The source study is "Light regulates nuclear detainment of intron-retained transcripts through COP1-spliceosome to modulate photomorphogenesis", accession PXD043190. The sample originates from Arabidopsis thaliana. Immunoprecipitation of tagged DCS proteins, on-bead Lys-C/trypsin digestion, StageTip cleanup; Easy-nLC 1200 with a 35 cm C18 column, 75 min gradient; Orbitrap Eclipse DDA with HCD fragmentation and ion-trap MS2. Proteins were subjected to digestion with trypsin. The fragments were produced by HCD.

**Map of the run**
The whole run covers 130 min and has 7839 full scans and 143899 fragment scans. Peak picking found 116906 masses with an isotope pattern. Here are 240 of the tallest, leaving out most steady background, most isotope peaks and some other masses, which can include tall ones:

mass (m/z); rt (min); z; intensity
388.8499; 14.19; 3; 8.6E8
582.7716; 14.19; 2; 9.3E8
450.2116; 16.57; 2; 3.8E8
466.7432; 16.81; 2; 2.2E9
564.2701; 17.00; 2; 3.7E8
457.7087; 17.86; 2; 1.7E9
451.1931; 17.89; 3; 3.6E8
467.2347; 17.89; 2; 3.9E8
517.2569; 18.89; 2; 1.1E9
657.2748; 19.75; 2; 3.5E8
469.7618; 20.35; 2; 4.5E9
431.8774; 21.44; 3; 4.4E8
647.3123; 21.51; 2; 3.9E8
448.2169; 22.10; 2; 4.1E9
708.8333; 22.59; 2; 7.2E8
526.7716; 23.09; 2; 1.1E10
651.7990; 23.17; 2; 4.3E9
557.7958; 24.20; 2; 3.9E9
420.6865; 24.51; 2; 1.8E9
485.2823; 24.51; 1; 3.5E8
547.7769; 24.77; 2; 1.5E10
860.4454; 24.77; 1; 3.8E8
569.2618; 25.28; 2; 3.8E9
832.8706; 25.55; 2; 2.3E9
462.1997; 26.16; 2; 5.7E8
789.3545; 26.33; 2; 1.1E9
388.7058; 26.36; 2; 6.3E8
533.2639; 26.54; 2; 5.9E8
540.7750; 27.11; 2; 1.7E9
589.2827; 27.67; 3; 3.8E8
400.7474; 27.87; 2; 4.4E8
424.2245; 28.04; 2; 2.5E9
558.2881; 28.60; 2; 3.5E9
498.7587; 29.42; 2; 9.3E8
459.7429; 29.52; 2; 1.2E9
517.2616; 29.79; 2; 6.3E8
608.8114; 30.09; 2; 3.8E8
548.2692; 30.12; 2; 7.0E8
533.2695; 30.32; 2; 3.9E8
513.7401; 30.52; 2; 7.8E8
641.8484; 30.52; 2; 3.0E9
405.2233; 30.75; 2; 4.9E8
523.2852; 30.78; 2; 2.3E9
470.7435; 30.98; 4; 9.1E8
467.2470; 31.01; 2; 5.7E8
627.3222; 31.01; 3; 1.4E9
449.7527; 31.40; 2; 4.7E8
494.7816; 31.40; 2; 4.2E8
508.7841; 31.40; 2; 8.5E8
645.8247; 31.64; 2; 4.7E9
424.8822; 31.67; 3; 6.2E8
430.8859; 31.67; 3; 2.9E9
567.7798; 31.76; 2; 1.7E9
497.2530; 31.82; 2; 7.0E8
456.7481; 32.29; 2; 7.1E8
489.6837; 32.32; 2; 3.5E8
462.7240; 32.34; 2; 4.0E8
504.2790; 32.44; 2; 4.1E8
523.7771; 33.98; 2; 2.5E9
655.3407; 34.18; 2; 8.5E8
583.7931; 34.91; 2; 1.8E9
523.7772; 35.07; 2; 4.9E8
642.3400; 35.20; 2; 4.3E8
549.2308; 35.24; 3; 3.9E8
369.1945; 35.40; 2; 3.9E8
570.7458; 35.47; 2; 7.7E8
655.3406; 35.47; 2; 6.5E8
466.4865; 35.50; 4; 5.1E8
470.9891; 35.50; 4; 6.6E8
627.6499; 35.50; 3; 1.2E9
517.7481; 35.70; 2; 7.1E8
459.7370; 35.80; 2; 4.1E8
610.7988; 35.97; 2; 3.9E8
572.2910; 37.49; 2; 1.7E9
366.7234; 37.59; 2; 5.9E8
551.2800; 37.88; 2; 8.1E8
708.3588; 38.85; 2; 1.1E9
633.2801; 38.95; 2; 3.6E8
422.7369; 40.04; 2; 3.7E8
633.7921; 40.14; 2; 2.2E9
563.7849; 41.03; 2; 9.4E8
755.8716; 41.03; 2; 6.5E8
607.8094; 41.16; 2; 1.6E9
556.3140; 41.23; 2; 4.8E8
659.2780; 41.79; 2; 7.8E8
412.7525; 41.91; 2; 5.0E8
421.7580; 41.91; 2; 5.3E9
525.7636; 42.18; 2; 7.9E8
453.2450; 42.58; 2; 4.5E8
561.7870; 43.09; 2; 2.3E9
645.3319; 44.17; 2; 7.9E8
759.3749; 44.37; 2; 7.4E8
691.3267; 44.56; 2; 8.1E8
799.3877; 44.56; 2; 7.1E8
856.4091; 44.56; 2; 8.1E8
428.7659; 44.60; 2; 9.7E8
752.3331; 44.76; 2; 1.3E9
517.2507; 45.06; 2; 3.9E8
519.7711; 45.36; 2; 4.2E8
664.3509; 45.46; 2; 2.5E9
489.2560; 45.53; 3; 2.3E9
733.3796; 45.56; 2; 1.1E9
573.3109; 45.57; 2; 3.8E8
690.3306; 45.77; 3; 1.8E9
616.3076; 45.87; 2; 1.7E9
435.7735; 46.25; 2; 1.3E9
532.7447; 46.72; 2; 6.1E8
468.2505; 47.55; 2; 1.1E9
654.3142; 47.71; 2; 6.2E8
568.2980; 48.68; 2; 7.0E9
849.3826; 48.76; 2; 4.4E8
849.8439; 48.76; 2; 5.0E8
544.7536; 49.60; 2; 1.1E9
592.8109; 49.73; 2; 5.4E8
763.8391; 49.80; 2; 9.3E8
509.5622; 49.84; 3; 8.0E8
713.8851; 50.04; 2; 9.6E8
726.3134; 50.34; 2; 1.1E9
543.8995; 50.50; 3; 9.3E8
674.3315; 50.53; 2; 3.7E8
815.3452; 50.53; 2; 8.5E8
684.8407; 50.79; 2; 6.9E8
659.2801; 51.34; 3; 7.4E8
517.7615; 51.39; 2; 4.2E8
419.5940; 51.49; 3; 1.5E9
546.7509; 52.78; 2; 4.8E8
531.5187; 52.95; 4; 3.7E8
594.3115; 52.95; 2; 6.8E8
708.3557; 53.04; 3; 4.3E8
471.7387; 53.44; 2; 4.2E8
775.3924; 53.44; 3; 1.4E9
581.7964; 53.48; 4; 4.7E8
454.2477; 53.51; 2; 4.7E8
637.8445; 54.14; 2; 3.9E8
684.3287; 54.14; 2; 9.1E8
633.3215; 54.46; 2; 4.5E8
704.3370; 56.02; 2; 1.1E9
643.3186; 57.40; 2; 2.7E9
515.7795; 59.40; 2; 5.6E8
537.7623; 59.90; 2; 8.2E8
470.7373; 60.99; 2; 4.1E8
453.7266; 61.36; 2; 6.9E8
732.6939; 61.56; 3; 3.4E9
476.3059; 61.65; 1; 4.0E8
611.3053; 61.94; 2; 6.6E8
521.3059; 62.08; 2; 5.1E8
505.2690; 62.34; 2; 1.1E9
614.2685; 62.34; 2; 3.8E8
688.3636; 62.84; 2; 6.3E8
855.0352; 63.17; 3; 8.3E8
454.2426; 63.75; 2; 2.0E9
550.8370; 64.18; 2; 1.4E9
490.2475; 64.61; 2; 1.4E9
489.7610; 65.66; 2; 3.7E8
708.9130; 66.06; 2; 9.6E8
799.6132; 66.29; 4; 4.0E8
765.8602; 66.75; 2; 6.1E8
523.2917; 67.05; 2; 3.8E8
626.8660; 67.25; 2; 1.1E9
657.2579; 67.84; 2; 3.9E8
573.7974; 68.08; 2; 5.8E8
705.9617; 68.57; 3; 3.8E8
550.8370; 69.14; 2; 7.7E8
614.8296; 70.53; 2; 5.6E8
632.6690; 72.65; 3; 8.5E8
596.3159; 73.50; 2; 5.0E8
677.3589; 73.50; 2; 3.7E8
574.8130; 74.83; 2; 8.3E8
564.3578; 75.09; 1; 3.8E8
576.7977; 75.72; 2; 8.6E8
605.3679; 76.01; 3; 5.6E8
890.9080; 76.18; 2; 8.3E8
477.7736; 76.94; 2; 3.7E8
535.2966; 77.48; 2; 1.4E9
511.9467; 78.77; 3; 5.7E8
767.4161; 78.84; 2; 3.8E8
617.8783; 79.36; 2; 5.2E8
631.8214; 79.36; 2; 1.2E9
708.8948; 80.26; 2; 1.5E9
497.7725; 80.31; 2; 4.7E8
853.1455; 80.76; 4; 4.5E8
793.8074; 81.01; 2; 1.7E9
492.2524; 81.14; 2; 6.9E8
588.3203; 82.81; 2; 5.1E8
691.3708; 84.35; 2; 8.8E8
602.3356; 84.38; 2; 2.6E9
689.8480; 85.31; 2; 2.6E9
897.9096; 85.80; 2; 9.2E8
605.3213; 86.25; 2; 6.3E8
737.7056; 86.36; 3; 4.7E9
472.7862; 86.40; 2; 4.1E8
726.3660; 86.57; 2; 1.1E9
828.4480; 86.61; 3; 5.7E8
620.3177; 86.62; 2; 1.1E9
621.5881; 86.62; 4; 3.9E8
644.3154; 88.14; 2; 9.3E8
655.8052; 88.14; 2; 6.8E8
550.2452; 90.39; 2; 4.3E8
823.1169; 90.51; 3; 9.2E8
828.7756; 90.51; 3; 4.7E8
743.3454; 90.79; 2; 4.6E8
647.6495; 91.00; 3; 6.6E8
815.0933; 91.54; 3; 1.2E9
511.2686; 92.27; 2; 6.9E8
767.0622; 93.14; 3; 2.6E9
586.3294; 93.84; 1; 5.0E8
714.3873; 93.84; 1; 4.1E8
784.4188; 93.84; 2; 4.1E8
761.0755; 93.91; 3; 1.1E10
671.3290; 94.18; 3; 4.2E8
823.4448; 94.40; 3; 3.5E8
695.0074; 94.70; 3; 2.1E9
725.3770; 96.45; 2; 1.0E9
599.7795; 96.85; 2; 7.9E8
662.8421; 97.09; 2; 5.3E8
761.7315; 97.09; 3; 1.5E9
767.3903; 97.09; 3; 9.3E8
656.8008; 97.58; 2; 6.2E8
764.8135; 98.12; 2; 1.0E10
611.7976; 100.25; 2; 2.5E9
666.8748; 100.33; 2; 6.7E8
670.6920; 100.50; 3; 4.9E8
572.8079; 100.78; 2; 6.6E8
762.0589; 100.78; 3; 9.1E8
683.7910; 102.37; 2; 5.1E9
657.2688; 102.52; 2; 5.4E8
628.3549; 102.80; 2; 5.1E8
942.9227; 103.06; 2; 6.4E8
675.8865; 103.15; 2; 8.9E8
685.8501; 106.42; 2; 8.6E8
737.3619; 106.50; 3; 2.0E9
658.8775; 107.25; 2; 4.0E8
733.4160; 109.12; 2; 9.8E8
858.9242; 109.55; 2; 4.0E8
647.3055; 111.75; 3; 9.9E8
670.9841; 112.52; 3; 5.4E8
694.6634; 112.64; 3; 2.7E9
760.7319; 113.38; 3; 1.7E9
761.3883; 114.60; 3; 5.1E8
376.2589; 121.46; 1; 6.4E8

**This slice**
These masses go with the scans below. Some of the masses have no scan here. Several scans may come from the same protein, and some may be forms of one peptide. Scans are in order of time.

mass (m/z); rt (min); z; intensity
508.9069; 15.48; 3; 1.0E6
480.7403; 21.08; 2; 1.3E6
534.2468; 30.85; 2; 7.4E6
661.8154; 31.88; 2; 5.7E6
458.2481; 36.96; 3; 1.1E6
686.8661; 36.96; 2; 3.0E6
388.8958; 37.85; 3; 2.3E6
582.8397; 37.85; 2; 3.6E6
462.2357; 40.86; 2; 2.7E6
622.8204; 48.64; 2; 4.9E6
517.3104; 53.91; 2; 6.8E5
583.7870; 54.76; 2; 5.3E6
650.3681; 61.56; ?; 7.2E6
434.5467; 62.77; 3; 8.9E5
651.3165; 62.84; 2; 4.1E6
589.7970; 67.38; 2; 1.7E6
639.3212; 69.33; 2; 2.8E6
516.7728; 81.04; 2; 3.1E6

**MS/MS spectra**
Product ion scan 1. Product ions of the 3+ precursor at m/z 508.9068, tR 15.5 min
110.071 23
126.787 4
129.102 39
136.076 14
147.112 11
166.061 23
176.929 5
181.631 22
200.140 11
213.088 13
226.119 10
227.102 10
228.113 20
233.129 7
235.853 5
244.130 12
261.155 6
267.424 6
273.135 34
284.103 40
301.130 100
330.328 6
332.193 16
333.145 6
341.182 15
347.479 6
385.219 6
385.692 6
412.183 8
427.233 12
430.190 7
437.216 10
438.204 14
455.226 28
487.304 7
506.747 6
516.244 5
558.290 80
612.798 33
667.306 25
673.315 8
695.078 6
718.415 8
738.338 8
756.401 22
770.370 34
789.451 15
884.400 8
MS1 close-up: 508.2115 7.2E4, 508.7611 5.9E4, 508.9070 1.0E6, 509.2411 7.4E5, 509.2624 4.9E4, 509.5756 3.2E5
Suggested sequence: YHPDKNPDPEANK
Reliability: very strong
Also possible: n/a
Fragment assignments: {"H immonium": 110.071, "y1-H2O": 129.102, "Y immonium": 136.076, "y1": 147.112, "internal PD": 213.088, "internal PE": 227.102, "y2-NH3": 244.130, "y2": 261.155, "a2": 273.135, "b2": 301.130, "y3": 332.193, "internal PDK": 341.182, "y7 2+": 385.692, "internal PEAN": 412.183, "internal PDKN": 455.226, "y9 2+": 506.747, "y5": 558.290, "y11 2+": 612.798, "internal PDKNPD": 667.306, "y6": 673.315, "y7": 770.370, "y8": 884.400}

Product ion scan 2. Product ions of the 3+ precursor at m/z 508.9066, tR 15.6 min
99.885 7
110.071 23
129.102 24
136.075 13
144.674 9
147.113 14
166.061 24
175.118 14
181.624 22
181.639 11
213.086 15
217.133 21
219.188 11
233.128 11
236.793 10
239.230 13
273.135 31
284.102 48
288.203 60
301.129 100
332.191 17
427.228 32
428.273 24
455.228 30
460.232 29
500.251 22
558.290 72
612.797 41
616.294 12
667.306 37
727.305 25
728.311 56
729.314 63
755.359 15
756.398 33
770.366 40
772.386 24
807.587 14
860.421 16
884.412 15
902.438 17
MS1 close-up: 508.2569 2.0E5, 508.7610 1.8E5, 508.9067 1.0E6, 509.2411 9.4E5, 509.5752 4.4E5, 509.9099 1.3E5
The same precursor as scan 1 and at about the same time. The peaks in common include scan 1's b2, y1, y3, y5, y7, y8 and y11 2+.
Suggested sequence: YHPDKNPDPEANK
Reliability: very strong
Also possible: n/a
Fragment assignments: {"H immonium": 110.071, "y1-H2O": 129.102, "Y immonium": 136.075, "y1": 147.113, "a2": 273.135, "b2": 301.129, "y3": 332.191, "internal PDKN": 455.228, "y5": 558.290, "y11 2+": 612.797, "internal PDKNPD": 667.306, "y7": 770.366, "y8": 884.412}

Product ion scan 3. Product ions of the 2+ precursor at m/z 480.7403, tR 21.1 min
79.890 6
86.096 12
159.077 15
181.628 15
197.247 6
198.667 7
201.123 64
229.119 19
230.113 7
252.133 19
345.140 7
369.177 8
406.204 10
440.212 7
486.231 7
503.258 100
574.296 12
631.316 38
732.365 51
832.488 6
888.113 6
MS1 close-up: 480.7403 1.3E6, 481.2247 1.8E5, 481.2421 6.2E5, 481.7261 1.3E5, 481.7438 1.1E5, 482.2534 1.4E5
Suggested sequence: DLTGAPSSGR
Reliability: very strong
Also possible: n/a
Fragment assignments: {"L/I immonium": 86.096, "internal TG": 159.077, "a2": 201.123, "b2": 229.119, "internal TGA": 230.113, "y5 2+": 252.133, "b4-H2O": 369.177, "y4": 406.204, "b5-H2O": 440.212, "y5-NH3": 486.231, "y5": 503.258, "y6": 574.296, "y7": 631.316, "y8": 732.365}

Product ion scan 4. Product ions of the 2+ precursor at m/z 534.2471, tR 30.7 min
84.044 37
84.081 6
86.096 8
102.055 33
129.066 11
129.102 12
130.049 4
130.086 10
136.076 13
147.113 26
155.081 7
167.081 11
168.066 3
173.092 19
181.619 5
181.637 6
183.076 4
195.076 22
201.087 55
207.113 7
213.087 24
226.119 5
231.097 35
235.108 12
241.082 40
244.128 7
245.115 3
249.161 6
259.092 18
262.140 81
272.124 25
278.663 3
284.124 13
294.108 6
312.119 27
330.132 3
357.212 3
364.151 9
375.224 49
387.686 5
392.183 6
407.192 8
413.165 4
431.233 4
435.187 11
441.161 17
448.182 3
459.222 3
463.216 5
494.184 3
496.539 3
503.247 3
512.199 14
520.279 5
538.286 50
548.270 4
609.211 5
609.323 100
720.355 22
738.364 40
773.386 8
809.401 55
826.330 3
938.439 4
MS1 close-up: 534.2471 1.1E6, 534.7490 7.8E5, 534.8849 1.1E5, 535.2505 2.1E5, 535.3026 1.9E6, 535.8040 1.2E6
Suggested sequence: EEAEAYIDK
Reliability: very strong
Also possible: n/a
Fragment assignments: {"E-H2O immonium": 84.044, "K-NH3 immonium": 84.081, "L/I immonium": 86.096, "a1": 102.055, "y1-H2O": 129.102, "y1-NH3": 130.086, "Y immonium": 136.076, "y1": 147.113, "internal EA-CO": 173.092, "internal EA-H2O": 183.076, "internal EA": 201.087, "internal AY-CO": 207.113, "a2": 231.097, "internal AY": 235.108, "b2-H2O": 241.082, "y2-H2O": 244.128, "y2-NH3": 245.115, "b2": 259.092, "y2": 262.140, "internal AEA": 272.124, "b3-H2O": 312.119, "b3": 330.132, "y3-H2O": 357.212, "internal EAY": 364.151, "y3": 375.224, "internal YID": 392.183, "internal AEAY": 435.187, "b4-H2O": 441.161, "internal AYID": 463.216, "b5-H2O": 512.199, "y4-H2O": 520.279, "y4": 538.286, "y5": 609.323, "y6-H2O": 720.355, "y6": 738.364, "y7": 809.401, "y8": 938.439}

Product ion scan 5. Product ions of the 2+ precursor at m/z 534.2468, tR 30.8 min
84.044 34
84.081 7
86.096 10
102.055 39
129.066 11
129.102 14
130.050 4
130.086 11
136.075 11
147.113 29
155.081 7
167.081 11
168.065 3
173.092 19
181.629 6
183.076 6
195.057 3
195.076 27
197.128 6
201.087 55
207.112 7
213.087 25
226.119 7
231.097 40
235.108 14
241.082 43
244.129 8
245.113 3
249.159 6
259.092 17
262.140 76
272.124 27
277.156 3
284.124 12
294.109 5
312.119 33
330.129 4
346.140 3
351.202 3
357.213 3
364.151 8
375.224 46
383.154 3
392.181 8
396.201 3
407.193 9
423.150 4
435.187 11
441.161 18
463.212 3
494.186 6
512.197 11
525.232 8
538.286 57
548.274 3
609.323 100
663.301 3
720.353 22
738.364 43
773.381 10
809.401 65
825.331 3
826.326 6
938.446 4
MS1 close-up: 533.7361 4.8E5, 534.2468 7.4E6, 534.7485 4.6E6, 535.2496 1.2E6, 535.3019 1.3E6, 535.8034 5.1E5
Same precursor as scan 4 and at about the same time. Recurring here: that scan's y1, y2, y3, y4, y5, y6, y7 and y8.
Suggested sequence: EEAEAYIDK
Reliability: very strong
Also possible: n/a
Fragment assignments: {"E-H2O immonium": 84.044, "K-NH3 immonium": 84.081, "L/I immonium": 86.096, "a1": 102.055, "y1-H2O": 129.102, "y1-NH3": 130.086, "Y immonium": 136.075, "y1": 147.113, "internal EA-CO": 173.092, "internal EA-H2O": 183.076, "internal EA": 201.087, "internal AY-CO": 207.112, "a2": 231.097, "internal AY": 235.108, "b2-H2O": 241.082, "y2-H2O": 244.129, "y2-NH3": 245.113, "internal YI-CO": 249.159, "b2": 259.092, "y2": 262.140, "internal AEA": 272.124, "internal YI": 277.156, "b3-H2O": 312.119, "b3": 330.129, "internal EAY-H2O": 346.140, "y3-H2O": 357.213, "internal EAY": 364.151, "y3": 375.224, "internal YID": 392.181, "y7-H2O 2+": 396.201, "internal AEAY": 435.187, "b4-H2O": 441.161, "b5-H2O": 512.197, "y4": 538.286, "y5": 609.323, "y6-H2O": 720.353, "y6": 738.364, "y7": 809.401, "y8": 938.446}

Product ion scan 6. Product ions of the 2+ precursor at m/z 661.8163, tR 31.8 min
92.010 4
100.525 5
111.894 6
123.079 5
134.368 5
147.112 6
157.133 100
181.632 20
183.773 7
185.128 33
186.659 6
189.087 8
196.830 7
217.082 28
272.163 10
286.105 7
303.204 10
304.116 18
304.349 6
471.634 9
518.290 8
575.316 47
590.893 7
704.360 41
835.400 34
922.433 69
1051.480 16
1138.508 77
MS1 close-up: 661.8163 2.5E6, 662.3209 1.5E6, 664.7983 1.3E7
Suggested sequence: AISESMEGSGAGVK
Reliability: very strong
Also possible: n/a
Fragment assignments: {"y1": 147.112, "a2": 157.133, "b2": 185.128, "internal SE-CO": 189.087, "internal SE": 217.082, "b3": 272.163, "internal SES-H2O": 286.105, "y3": 303.204, "internal SES": 304.116, "y6": 518.290, "y7": 575.316, "y8": 704.360, "y9": 835.400, "y10": 922.433, "y11": 1051.480, "y12": 1138.508}

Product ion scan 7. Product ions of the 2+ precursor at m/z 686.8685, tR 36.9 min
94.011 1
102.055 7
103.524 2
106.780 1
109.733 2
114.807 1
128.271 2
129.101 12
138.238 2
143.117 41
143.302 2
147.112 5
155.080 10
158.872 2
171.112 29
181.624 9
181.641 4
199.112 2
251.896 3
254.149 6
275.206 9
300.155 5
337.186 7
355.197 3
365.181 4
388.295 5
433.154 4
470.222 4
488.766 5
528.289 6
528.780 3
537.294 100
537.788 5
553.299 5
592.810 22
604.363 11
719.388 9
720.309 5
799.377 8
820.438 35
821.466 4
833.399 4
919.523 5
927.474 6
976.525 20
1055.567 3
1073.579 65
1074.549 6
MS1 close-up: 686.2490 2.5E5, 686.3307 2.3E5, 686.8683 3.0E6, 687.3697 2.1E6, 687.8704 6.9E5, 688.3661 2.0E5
Suggested sequence: GLEPGVTDSEIKK
Reliability: very strong
Also possible: n/a
Fragment assignments: {"E immonium": 102.055, "y1-H2O": 129.101, "a2": 143.117, "y1": 147.112, "internal PG": 155.080, "b2": 171.112, "internal PGV": 254.149, "y2": 275.206, "b3": 300.155, "internal PGVT": 355.197, "y3": 388.295, "internal TDSE": 433.154, "internal PGVTD": 470.222, "y9 2+": 488.766, "y10-H2O 2+": 528.289, "y10-NH3 2+": 528.780, "y10 2+": 537.294, "b6": 553.299, "y11-H2O 2+": 592.810, "y5": 604.363, "y6": 719.388, "y7": 820.438, "y9": 976.525, "y10-H2O": 1055.567, "y10": 1073.579}

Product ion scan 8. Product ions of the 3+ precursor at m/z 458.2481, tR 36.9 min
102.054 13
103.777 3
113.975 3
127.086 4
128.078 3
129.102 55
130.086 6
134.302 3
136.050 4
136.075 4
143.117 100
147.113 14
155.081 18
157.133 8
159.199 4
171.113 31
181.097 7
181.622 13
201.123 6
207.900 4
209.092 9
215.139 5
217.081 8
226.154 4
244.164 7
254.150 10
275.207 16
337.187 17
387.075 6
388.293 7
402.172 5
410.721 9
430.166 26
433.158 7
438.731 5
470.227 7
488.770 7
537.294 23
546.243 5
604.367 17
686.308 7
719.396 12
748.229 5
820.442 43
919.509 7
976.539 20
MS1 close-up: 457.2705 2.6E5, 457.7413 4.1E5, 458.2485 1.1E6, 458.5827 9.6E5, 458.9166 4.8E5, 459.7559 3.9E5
The same neutral mass as scan 7, at another charge and at about the same time. Shared peaks include scan 7's y2, y3, y5, y6, y7, y9, y9 2+ and y10 2+.
Suggested sequence: GLEPGVTDSEIKK
Reliability: very strong
Also possible: n/a
Fragment assignments: {"E immonium": 102.054, "internal PG-CO": 127.086, "y1-H2O": 129.102, "y1-NH3": 130.086, "a2": 143.117, "y1": 147.113, "internal PG": 155.081, "b2": 171.113, "internal VT": 201.123, "internal TD": 217.081, "internal PGV": 254.150, "y2": 275.207, "y3": 388.293, "y7 2+": 410.721, "internal TDSE": 433.158, "internal PGVTD": 470.227, "y9 2+": 488.770, "y10 2+": 537.294, "y5": 604.367, "y6": 719.396, "y7": 820.442, "y8": 919.509, "y9": 976.539}

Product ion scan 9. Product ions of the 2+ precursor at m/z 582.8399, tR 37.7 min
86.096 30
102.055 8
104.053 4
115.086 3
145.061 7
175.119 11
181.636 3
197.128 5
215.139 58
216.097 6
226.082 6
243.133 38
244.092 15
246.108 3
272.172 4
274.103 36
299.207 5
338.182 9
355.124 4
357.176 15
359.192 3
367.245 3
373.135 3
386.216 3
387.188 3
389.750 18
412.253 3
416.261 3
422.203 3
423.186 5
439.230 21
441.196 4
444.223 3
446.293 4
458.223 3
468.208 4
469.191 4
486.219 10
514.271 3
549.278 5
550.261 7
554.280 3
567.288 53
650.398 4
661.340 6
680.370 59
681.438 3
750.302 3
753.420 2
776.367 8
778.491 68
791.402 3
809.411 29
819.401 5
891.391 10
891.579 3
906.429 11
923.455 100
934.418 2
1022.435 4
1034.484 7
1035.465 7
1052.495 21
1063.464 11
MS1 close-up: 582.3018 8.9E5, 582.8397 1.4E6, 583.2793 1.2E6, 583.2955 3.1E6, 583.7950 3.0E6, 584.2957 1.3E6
Suggested sequence: SGEIPIRPPAK
Reliability: strong
Also possible: n/a
Fragment assignments: {"L/I immonium": 86.096, "E immonium": 102.055, "b2": 145.061, "a3": 246.108, "b3": 274.103, "a4": 359.192, "internal PIR": 367.245, "b4": 387.188, "y7 2+": 389.750, "y4": 412.253, "y8 2+": 446.293, "y6": 681.438, "b7": 753.420, "y7": 778.491, "y8": 891.579}

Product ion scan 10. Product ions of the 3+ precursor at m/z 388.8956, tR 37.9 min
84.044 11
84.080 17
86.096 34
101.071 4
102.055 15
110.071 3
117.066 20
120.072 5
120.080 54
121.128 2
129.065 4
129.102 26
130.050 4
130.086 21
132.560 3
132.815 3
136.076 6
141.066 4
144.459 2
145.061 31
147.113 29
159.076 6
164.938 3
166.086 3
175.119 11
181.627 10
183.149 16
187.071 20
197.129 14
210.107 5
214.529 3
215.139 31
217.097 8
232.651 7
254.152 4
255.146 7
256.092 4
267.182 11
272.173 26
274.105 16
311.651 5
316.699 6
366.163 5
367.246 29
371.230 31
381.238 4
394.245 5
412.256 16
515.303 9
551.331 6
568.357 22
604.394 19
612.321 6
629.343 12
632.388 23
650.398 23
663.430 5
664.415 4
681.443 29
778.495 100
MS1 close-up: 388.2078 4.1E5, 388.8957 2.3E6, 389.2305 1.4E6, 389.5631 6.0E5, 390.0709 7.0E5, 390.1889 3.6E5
The same neutral mass as scan 9, in a different charge state and at about the same time. Shared peaks include scan 9's b2, b3, y4, y6 and y7.
Suggested sequence: SGEIPIRPPAK
Reliability: very strong
Also possible: n/a
Fragment assignments: {"E-H2O immonium": 84.044, "K-NH3 immonium": 84.080, "L/I immonium": 86.096, "E immonium": 102.055, "a2": 117.066, "y1-H2O": 129.102, "y1-NH3": 130.086, "b2": 145.061, "y1": 147.113, "b3-H2O": 256.092, "b3": 274.105, "internal PIR": 367.246, "y7-NH3 2+": 381.238, "y4-H2O": 394.245, "y4": 412.256, "y5-NH3": 551.331, "y5": 568.357, "internal PIRPPA": 632.388, "y6-NH3": 664.415, "y6": 681.443, "y7": 778.495}

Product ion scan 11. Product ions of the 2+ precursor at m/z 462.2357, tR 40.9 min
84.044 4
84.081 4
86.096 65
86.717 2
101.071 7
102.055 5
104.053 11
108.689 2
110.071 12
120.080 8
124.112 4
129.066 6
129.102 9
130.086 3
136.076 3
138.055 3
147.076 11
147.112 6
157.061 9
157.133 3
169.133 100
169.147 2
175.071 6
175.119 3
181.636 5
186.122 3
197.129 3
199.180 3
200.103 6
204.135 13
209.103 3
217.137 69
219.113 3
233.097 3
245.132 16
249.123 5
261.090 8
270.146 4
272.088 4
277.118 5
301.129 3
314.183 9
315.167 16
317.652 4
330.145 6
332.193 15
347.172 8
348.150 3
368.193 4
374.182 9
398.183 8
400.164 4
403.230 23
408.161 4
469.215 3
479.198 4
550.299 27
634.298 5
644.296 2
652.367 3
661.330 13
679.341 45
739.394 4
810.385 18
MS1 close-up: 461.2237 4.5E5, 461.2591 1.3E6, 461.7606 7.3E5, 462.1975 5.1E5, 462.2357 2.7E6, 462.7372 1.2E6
Suggested sequence: LMEFAQGK
Reliability: very strong
Also possible: n/a
Fragment assignments: {"E-H2O immonium": 84.044, "K-NH3 immonium": 84.081, "L/I immonium": 86.096, "Q immonium": 101.071, "E immonium": 102.055, "M immonium": 104.053, "F immonium": 120.080, "y1-H2O": 129.102, "y1-NH3": 130.086, "y1": 147.112, "y2-H2O": 186.122, "internal AQ": 200.103, "y2": 204.135, "a2": 217.137, "internal FA": 219.113, "internal ME-CO": 233.097, "b2": 245.132, "internal EF-CO": 249.123, "internal ME": 261.090, "internal EF": 277.118, "y3-H2O": 314.183, "y3-NH3": 315.167, "y3": 332.193, "internal FAQ": 347.172, "y4": 403.230, "internal MEF": 408.161, "internal MEFA": 479.198, "y5": 550.299, "y6-H2O": 661.330, "y6": 679.341, "y7": 810.385}

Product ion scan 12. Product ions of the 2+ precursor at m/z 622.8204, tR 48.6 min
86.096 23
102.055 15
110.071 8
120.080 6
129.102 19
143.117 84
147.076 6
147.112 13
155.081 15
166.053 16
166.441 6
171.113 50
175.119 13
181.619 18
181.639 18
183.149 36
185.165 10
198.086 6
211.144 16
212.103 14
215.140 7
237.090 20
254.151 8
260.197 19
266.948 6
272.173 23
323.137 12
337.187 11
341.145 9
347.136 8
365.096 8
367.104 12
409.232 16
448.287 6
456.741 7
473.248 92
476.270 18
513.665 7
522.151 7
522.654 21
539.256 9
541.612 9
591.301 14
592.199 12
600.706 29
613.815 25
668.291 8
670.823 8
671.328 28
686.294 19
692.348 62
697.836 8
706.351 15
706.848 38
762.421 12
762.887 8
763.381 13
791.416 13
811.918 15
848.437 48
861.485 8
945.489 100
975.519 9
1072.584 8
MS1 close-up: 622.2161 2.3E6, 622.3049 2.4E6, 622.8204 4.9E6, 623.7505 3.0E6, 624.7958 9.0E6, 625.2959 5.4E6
Relative to scan 7, this peptide measures about 128.10 Da lighter. Shared peaks include that scan's b2 and y1. Moved by the same mass: that scan's y3 to 260.197 (y2 here), y5 to 476.270 (y4 here), y6 to 591.301 (y5 here), y7 to 692.348 (y6 here), y9 to 848.437 (y8 here).
Suggested sequence: GLEPGVTDSEIK
Reliability: very strong
Also possible: n/a
Fragment assignments: {"L/I immonium": 86.096, "E immonium": 102.055, "y1-H2O": 129.102, "a2": 143.117, "y1": 147.112, "internal PG": 155.081, "b2": 171.113, "internal PGV": 254.151, "y2": 260.197, "y9 2+": 473.248, "y4": 476.270, "y5": 591.301, "precursor-H2O 2+": 613.815, "y6": 692.348, "y7": 791.416, "y8": 848.437, "y9": 945.489}

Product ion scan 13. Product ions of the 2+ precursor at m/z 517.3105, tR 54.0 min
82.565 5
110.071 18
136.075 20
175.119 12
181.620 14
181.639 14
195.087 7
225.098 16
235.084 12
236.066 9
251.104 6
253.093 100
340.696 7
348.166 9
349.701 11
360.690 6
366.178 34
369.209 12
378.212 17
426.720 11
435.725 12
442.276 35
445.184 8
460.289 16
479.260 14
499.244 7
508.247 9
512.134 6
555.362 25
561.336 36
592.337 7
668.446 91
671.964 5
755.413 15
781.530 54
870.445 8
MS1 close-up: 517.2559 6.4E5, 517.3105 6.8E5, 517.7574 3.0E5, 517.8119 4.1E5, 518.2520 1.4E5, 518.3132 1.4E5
Suggested sequence: DHILIPVAR
Reliability: very strong
Also possible: n/a
Fragment assignments: {"H immonium": 110.071, "y1": 175.119, "a2": 225.098, "b2-H2O": 235.084, "b2": 253.093, "b3-H2O": 348.166, "b3": 366.178, "y4": 442.276, "b4": 479.260, "y5": 555.362, "b5": 592.337, "y6": 668.446, "y7": 781.530}

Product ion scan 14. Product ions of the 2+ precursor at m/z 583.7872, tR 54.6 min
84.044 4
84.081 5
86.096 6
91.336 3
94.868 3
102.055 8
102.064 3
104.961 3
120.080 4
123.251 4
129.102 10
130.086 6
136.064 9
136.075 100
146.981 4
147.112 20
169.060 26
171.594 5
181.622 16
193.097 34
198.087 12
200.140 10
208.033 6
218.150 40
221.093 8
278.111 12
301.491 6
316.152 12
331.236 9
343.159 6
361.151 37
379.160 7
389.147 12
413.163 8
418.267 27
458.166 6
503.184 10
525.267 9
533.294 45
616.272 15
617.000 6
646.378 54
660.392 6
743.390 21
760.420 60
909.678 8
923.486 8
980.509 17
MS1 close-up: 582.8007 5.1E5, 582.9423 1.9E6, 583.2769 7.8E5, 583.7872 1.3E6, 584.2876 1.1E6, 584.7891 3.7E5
Suggested sequence: EGGYNLDSIAK
Reliability: very strong
Also possible: n/a
Fragment assignments: {"E-H2O immonium": 84.044, "K-NH3 immonium": 84.081, "L/I immonium": 86.096, "a1": 102.055, "y1-H2O": 129.102, "y1-NH3": 130.086, "Y immonium": 136.075, "y1": 147.112, "b2-H2O": 169.060, "internal GY-CO": 193.097, "y2-H2O": 200.140, "y2": 218.150, "internal GY": 221.093, "internal YN": 278.111, "internal LDS": 316.152, "y3": 331.236, "internal NLD": 343.159, "b4-H2O": 389.147, "y4": 418.267, "b5-H2O": 503.184, "y5": 533.294, "b6-H2O": 616.272, "y6": 646.378, "y7-NH3": 743.390, "y7": 760.420, "y8": 923.486, "y9": 980.509}

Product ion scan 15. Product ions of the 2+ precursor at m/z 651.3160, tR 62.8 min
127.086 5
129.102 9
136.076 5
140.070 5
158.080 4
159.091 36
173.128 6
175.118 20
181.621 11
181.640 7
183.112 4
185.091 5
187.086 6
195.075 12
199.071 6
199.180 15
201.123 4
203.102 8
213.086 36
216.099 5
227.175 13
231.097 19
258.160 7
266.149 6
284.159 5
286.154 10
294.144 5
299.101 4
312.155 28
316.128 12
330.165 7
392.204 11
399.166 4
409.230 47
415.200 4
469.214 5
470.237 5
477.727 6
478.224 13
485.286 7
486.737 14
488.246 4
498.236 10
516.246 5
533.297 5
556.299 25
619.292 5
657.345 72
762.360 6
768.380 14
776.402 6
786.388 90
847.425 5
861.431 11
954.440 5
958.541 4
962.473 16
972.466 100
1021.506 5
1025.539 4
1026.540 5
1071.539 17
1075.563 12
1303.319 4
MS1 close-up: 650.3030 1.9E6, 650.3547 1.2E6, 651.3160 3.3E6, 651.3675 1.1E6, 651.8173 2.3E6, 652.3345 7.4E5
Suggested sequence: ETVWETFPHR
Reliability: very strong
Also possible: n/a
Fragment assignments: {"W immonium": 159.091, "internal TV-CO": 173.128, "y1": 175.118, "internal TV-H2O": 183.112, "internal TV": 201.123, "a2": 203.102, "b2-H2O": 213.086, "b2": 231.097, "internal VW-CO": 258.160, "internal VW": 286.154, "b3-H2O": 312.155, "internal WE": 316.128, "b3": 330.165, "y3-NH3": 392.204, "y3": 409.230, "internal VWE": 415.200, "y7-H2O 2+": 477.727, "y7-NH3 2+": 478.224, "y7 2+": 486.737, "a4": 488.246, "b4-H2O": 498.236, "b4": 516.246, "y4": 556.299, "y5": 657.345, "y6-H2O": 768.380, "y6": 786.388, "y7": 972.466, "y8": 1071.539}

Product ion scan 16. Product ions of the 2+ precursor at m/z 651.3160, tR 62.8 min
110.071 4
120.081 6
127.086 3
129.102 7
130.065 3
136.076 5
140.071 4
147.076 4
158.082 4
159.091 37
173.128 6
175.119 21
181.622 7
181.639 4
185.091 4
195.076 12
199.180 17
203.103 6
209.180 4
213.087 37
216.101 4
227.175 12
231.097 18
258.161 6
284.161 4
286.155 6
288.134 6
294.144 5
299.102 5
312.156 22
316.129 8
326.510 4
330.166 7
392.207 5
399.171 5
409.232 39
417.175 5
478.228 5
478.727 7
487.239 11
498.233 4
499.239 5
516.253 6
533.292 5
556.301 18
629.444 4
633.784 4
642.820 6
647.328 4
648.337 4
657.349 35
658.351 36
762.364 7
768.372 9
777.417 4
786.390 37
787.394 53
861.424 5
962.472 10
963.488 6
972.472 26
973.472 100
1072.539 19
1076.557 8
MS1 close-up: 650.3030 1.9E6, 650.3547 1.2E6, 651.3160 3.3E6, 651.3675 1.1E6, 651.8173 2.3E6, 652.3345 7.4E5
Same precursor as scan 15 and at about the same time. The peaks in common include that scan's b3, b4, y1, y3, y4, y5, y6 and y7.
Suggested sequence: ETVWETFPHR
Reliability: very strong
Also possible: n/a
Fragment assignments: {"H immonium": 110.071, "F immonium": 120.081, "W immonium": 159.091, "y1": 175.119, "a2": 203.103, "b2-H2O": 213.087, "b2": 231.097, "internal VW-CO": 258.161, "internal VW": 286.155, "internal WE-CO": 288.134, "b3-H2O": 312.156, "internal WE": 316.129, "b3": 330.166, "y3-NH3": 392.207, "internal WET-H2O": 399.171, "y3": 409.232, "internal WET": 417.175, "y7-NH3 2+": 478.228, "b4-H2O": 498.233, "b4": 516.253, "y4": 556.301, "y5": 657.349, "y6-H2O": 768.372, "y6": 786.390, "y7": 972.472}

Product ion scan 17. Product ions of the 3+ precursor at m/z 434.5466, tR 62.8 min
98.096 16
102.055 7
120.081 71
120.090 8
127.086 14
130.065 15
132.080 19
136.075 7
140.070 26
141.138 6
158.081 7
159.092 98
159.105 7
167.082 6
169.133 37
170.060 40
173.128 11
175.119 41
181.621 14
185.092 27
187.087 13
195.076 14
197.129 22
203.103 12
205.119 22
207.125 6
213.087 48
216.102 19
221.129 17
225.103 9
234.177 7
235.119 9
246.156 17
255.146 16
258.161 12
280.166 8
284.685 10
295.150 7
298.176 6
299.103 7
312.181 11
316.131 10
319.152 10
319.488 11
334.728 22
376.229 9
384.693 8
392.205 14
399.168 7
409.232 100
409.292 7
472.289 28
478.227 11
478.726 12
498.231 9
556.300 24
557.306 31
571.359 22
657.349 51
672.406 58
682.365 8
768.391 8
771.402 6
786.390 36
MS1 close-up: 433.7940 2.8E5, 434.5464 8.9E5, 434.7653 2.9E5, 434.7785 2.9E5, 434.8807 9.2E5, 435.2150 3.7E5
Same neutral mass as scan 15, at another charge and at about the same time. Recurring here: scan 15's y1, y3, y4, y5 and y6.
Suggested sequence: ETVWETFPHR
Reliability: very strong
Also possible: n/a
Fragment assignments: {"a1": 102.055, "F immonium": 120.081, "W immonium": 159.092, "y1": 175.119, "a2": 203.103, "y3 2+": 205.119, "internal PH-CO": 207.125, "b2-H2O": 213.087, "internal PH": 235.119, "y2-NH3": 295.150, "y2": 312.181, "internal WE": 316.131, "y6-H2O 2+": 384.693, "y3-NH3": 392.205, "y3": 409.232, "y7-NH3 2+": 478.227, "y7-NH3 2+ 13C": 478.726, "b4-H2O": 498.231, "y4": 556.300, "y5": 657.349, "y6": 786.390}

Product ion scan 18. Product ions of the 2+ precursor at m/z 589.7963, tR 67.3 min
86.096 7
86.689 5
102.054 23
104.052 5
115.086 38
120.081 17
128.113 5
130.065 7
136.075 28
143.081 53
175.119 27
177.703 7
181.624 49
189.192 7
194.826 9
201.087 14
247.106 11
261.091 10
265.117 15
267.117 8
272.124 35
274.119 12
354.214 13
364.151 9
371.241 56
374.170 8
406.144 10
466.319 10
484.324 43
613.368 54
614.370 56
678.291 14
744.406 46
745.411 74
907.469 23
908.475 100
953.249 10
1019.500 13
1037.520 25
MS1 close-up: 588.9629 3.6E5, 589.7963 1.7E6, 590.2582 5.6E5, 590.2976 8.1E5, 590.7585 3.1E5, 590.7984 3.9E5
Suggested sequence: AAEYMEIPVR
Reliability: very strong
Also possible: n/a
Fragment assignments: {"L/I immonium": 86.096, "E immonium": 102.054, "M immonium": 104.052, "a2": 115.086, "Y immonium": 136.075, "b2": 143.081, "y1": 175.119, "internal AE": 201.087, "internal ME": 261.091, "b3": 272.124, "y3-NH3": 354.214, "internal AEY": 364.151, "y3": 371.241, "y4": 484.324, "y5": 613.368, "y6": 744.406, "y7": 907.469}

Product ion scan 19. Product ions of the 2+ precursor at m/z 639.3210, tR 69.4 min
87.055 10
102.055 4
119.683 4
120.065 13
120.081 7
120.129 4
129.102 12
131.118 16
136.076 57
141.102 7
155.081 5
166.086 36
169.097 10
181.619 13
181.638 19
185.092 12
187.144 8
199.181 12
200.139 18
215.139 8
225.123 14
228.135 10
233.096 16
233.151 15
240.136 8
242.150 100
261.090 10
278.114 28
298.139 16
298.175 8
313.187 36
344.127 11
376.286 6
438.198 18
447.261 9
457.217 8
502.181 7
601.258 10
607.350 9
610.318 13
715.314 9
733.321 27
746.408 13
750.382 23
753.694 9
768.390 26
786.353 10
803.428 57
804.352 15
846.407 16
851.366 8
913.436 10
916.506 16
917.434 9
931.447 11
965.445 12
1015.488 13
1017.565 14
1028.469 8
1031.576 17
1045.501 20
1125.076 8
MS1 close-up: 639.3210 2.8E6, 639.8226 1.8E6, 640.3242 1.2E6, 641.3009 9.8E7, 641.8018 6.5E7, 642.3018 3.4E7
Suggested sequence: LQAPAEGTYNLT
Reliability: very strong
Also possible: n/a
Fragment assignments: {"N immonium": 87.055, "y1-H2O": 102.055, "y1": 120.065, "Y immonium": 136.076, "y2-H2O": 215.139, "b2-NH3": 225.123, "y2": 233.151, "internal APA": 240.136, "b2": 242.150, "internal PAE": 298.139, "b3": 313.187, "b6": 610.318, "b8-H2O": 750.382, "b8": 768.390, "y8-NH3": 851.366, "b9-H2O": 913.436, "b9": 931.447, "y9": 965.445, "b10-NH3": 1028.469, "b10": 1045.501}

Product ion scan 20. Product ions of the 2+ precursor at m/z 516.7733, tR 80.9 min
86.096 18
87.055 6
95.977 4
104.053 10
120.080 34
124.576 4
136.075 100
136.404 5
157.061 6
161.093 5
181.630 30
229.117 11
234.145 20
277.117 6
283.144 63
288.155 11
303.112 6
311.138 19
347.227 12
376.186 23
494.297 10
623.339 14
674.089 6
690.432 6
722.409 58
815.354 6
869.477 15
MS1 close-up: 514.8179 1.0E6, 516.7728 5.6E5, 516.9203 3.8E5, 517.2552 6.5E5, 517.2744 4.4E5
Suggested sequence: YFVEFISK
Reliability: very strong
Also possible: n/a
Fragment assignments: {"L/I immonium": 86.096, "F immonium": 120.080, "Y immonium": 136.075, "internal VE": 229.117, "y2": 234.145, "internal EF": 277.117, "a2": 283.144, "b2": 311.138, "y3": 347.227, "internal FVE": 376.186, "y4": 494.297, "y5": 623.339, "y6": 722.409, "y7": 869.477}

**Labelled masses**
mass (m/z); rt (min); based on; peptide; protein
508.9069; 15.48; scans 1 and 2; YHPDKNPDPEANK; ERDJ2A (or a close relative)
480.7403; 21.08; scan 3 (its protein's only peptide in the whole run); DLTGAPSSGR; glucan endo-1,3-beta-D-glucosidase (A0A178VAF7) (rests on one peptide)
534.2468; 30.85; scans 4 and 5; EEAEAYIDK; HDA5
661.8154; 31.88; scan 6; AISESMEGSGAGVK; ERDJ2A
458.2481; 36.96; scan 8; GLEPGVTDSEIKK; ERDJ2A
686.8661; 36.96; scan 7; GLEPGVTDSEIKK; ERDJ2A
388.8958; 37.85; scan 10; SGEIPIRPPAK; HDA5
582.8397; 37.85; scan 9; SGEIPIRPPAK; HDA5
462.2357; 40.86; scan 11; LMEFAQGK; HDA5
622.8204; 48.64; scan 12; GLEPGVTDSEIK; ERDJ2A
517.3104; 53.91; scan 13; DHILIPVAR; HDA5
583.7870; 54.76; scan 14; EGGYNLDSIAK; HDA5
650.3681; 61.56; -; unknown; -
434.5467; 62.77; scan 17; ETVWETFPHR; HDA5
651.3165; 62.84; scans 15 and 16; ETVWETFPHR; HDA5
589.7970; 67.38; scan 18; AAEYMEIPVR; ERDJ2A
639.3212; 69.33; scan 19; LQAPAEGTYNLT; ERDJ2A
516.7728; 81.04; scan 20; YFVEFISK; ERDJ2A

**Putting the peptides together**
- Scans 1, 2, 6, 7, 8, 12, 18, 19 and 20: 7 peptides of DnaJ protein ERDJ2A (ERDJ2A, Q0WT48). These scans cover residues 105-117, 126-146, 252-261, 537-550 and 574-585 of its 687 residues. 1 of the peptides could also come from a close relative.
- Scans 4, 5, 9, 10, 11, 13, 14, 15, 16 and 17: 6 peptides of Histone deacetylase 5 (HDA5, Q8RX28). These scans cover residues 269-277, 315-322, 328-338, 496-505, 617-627 and 646-654 of its 660 residues.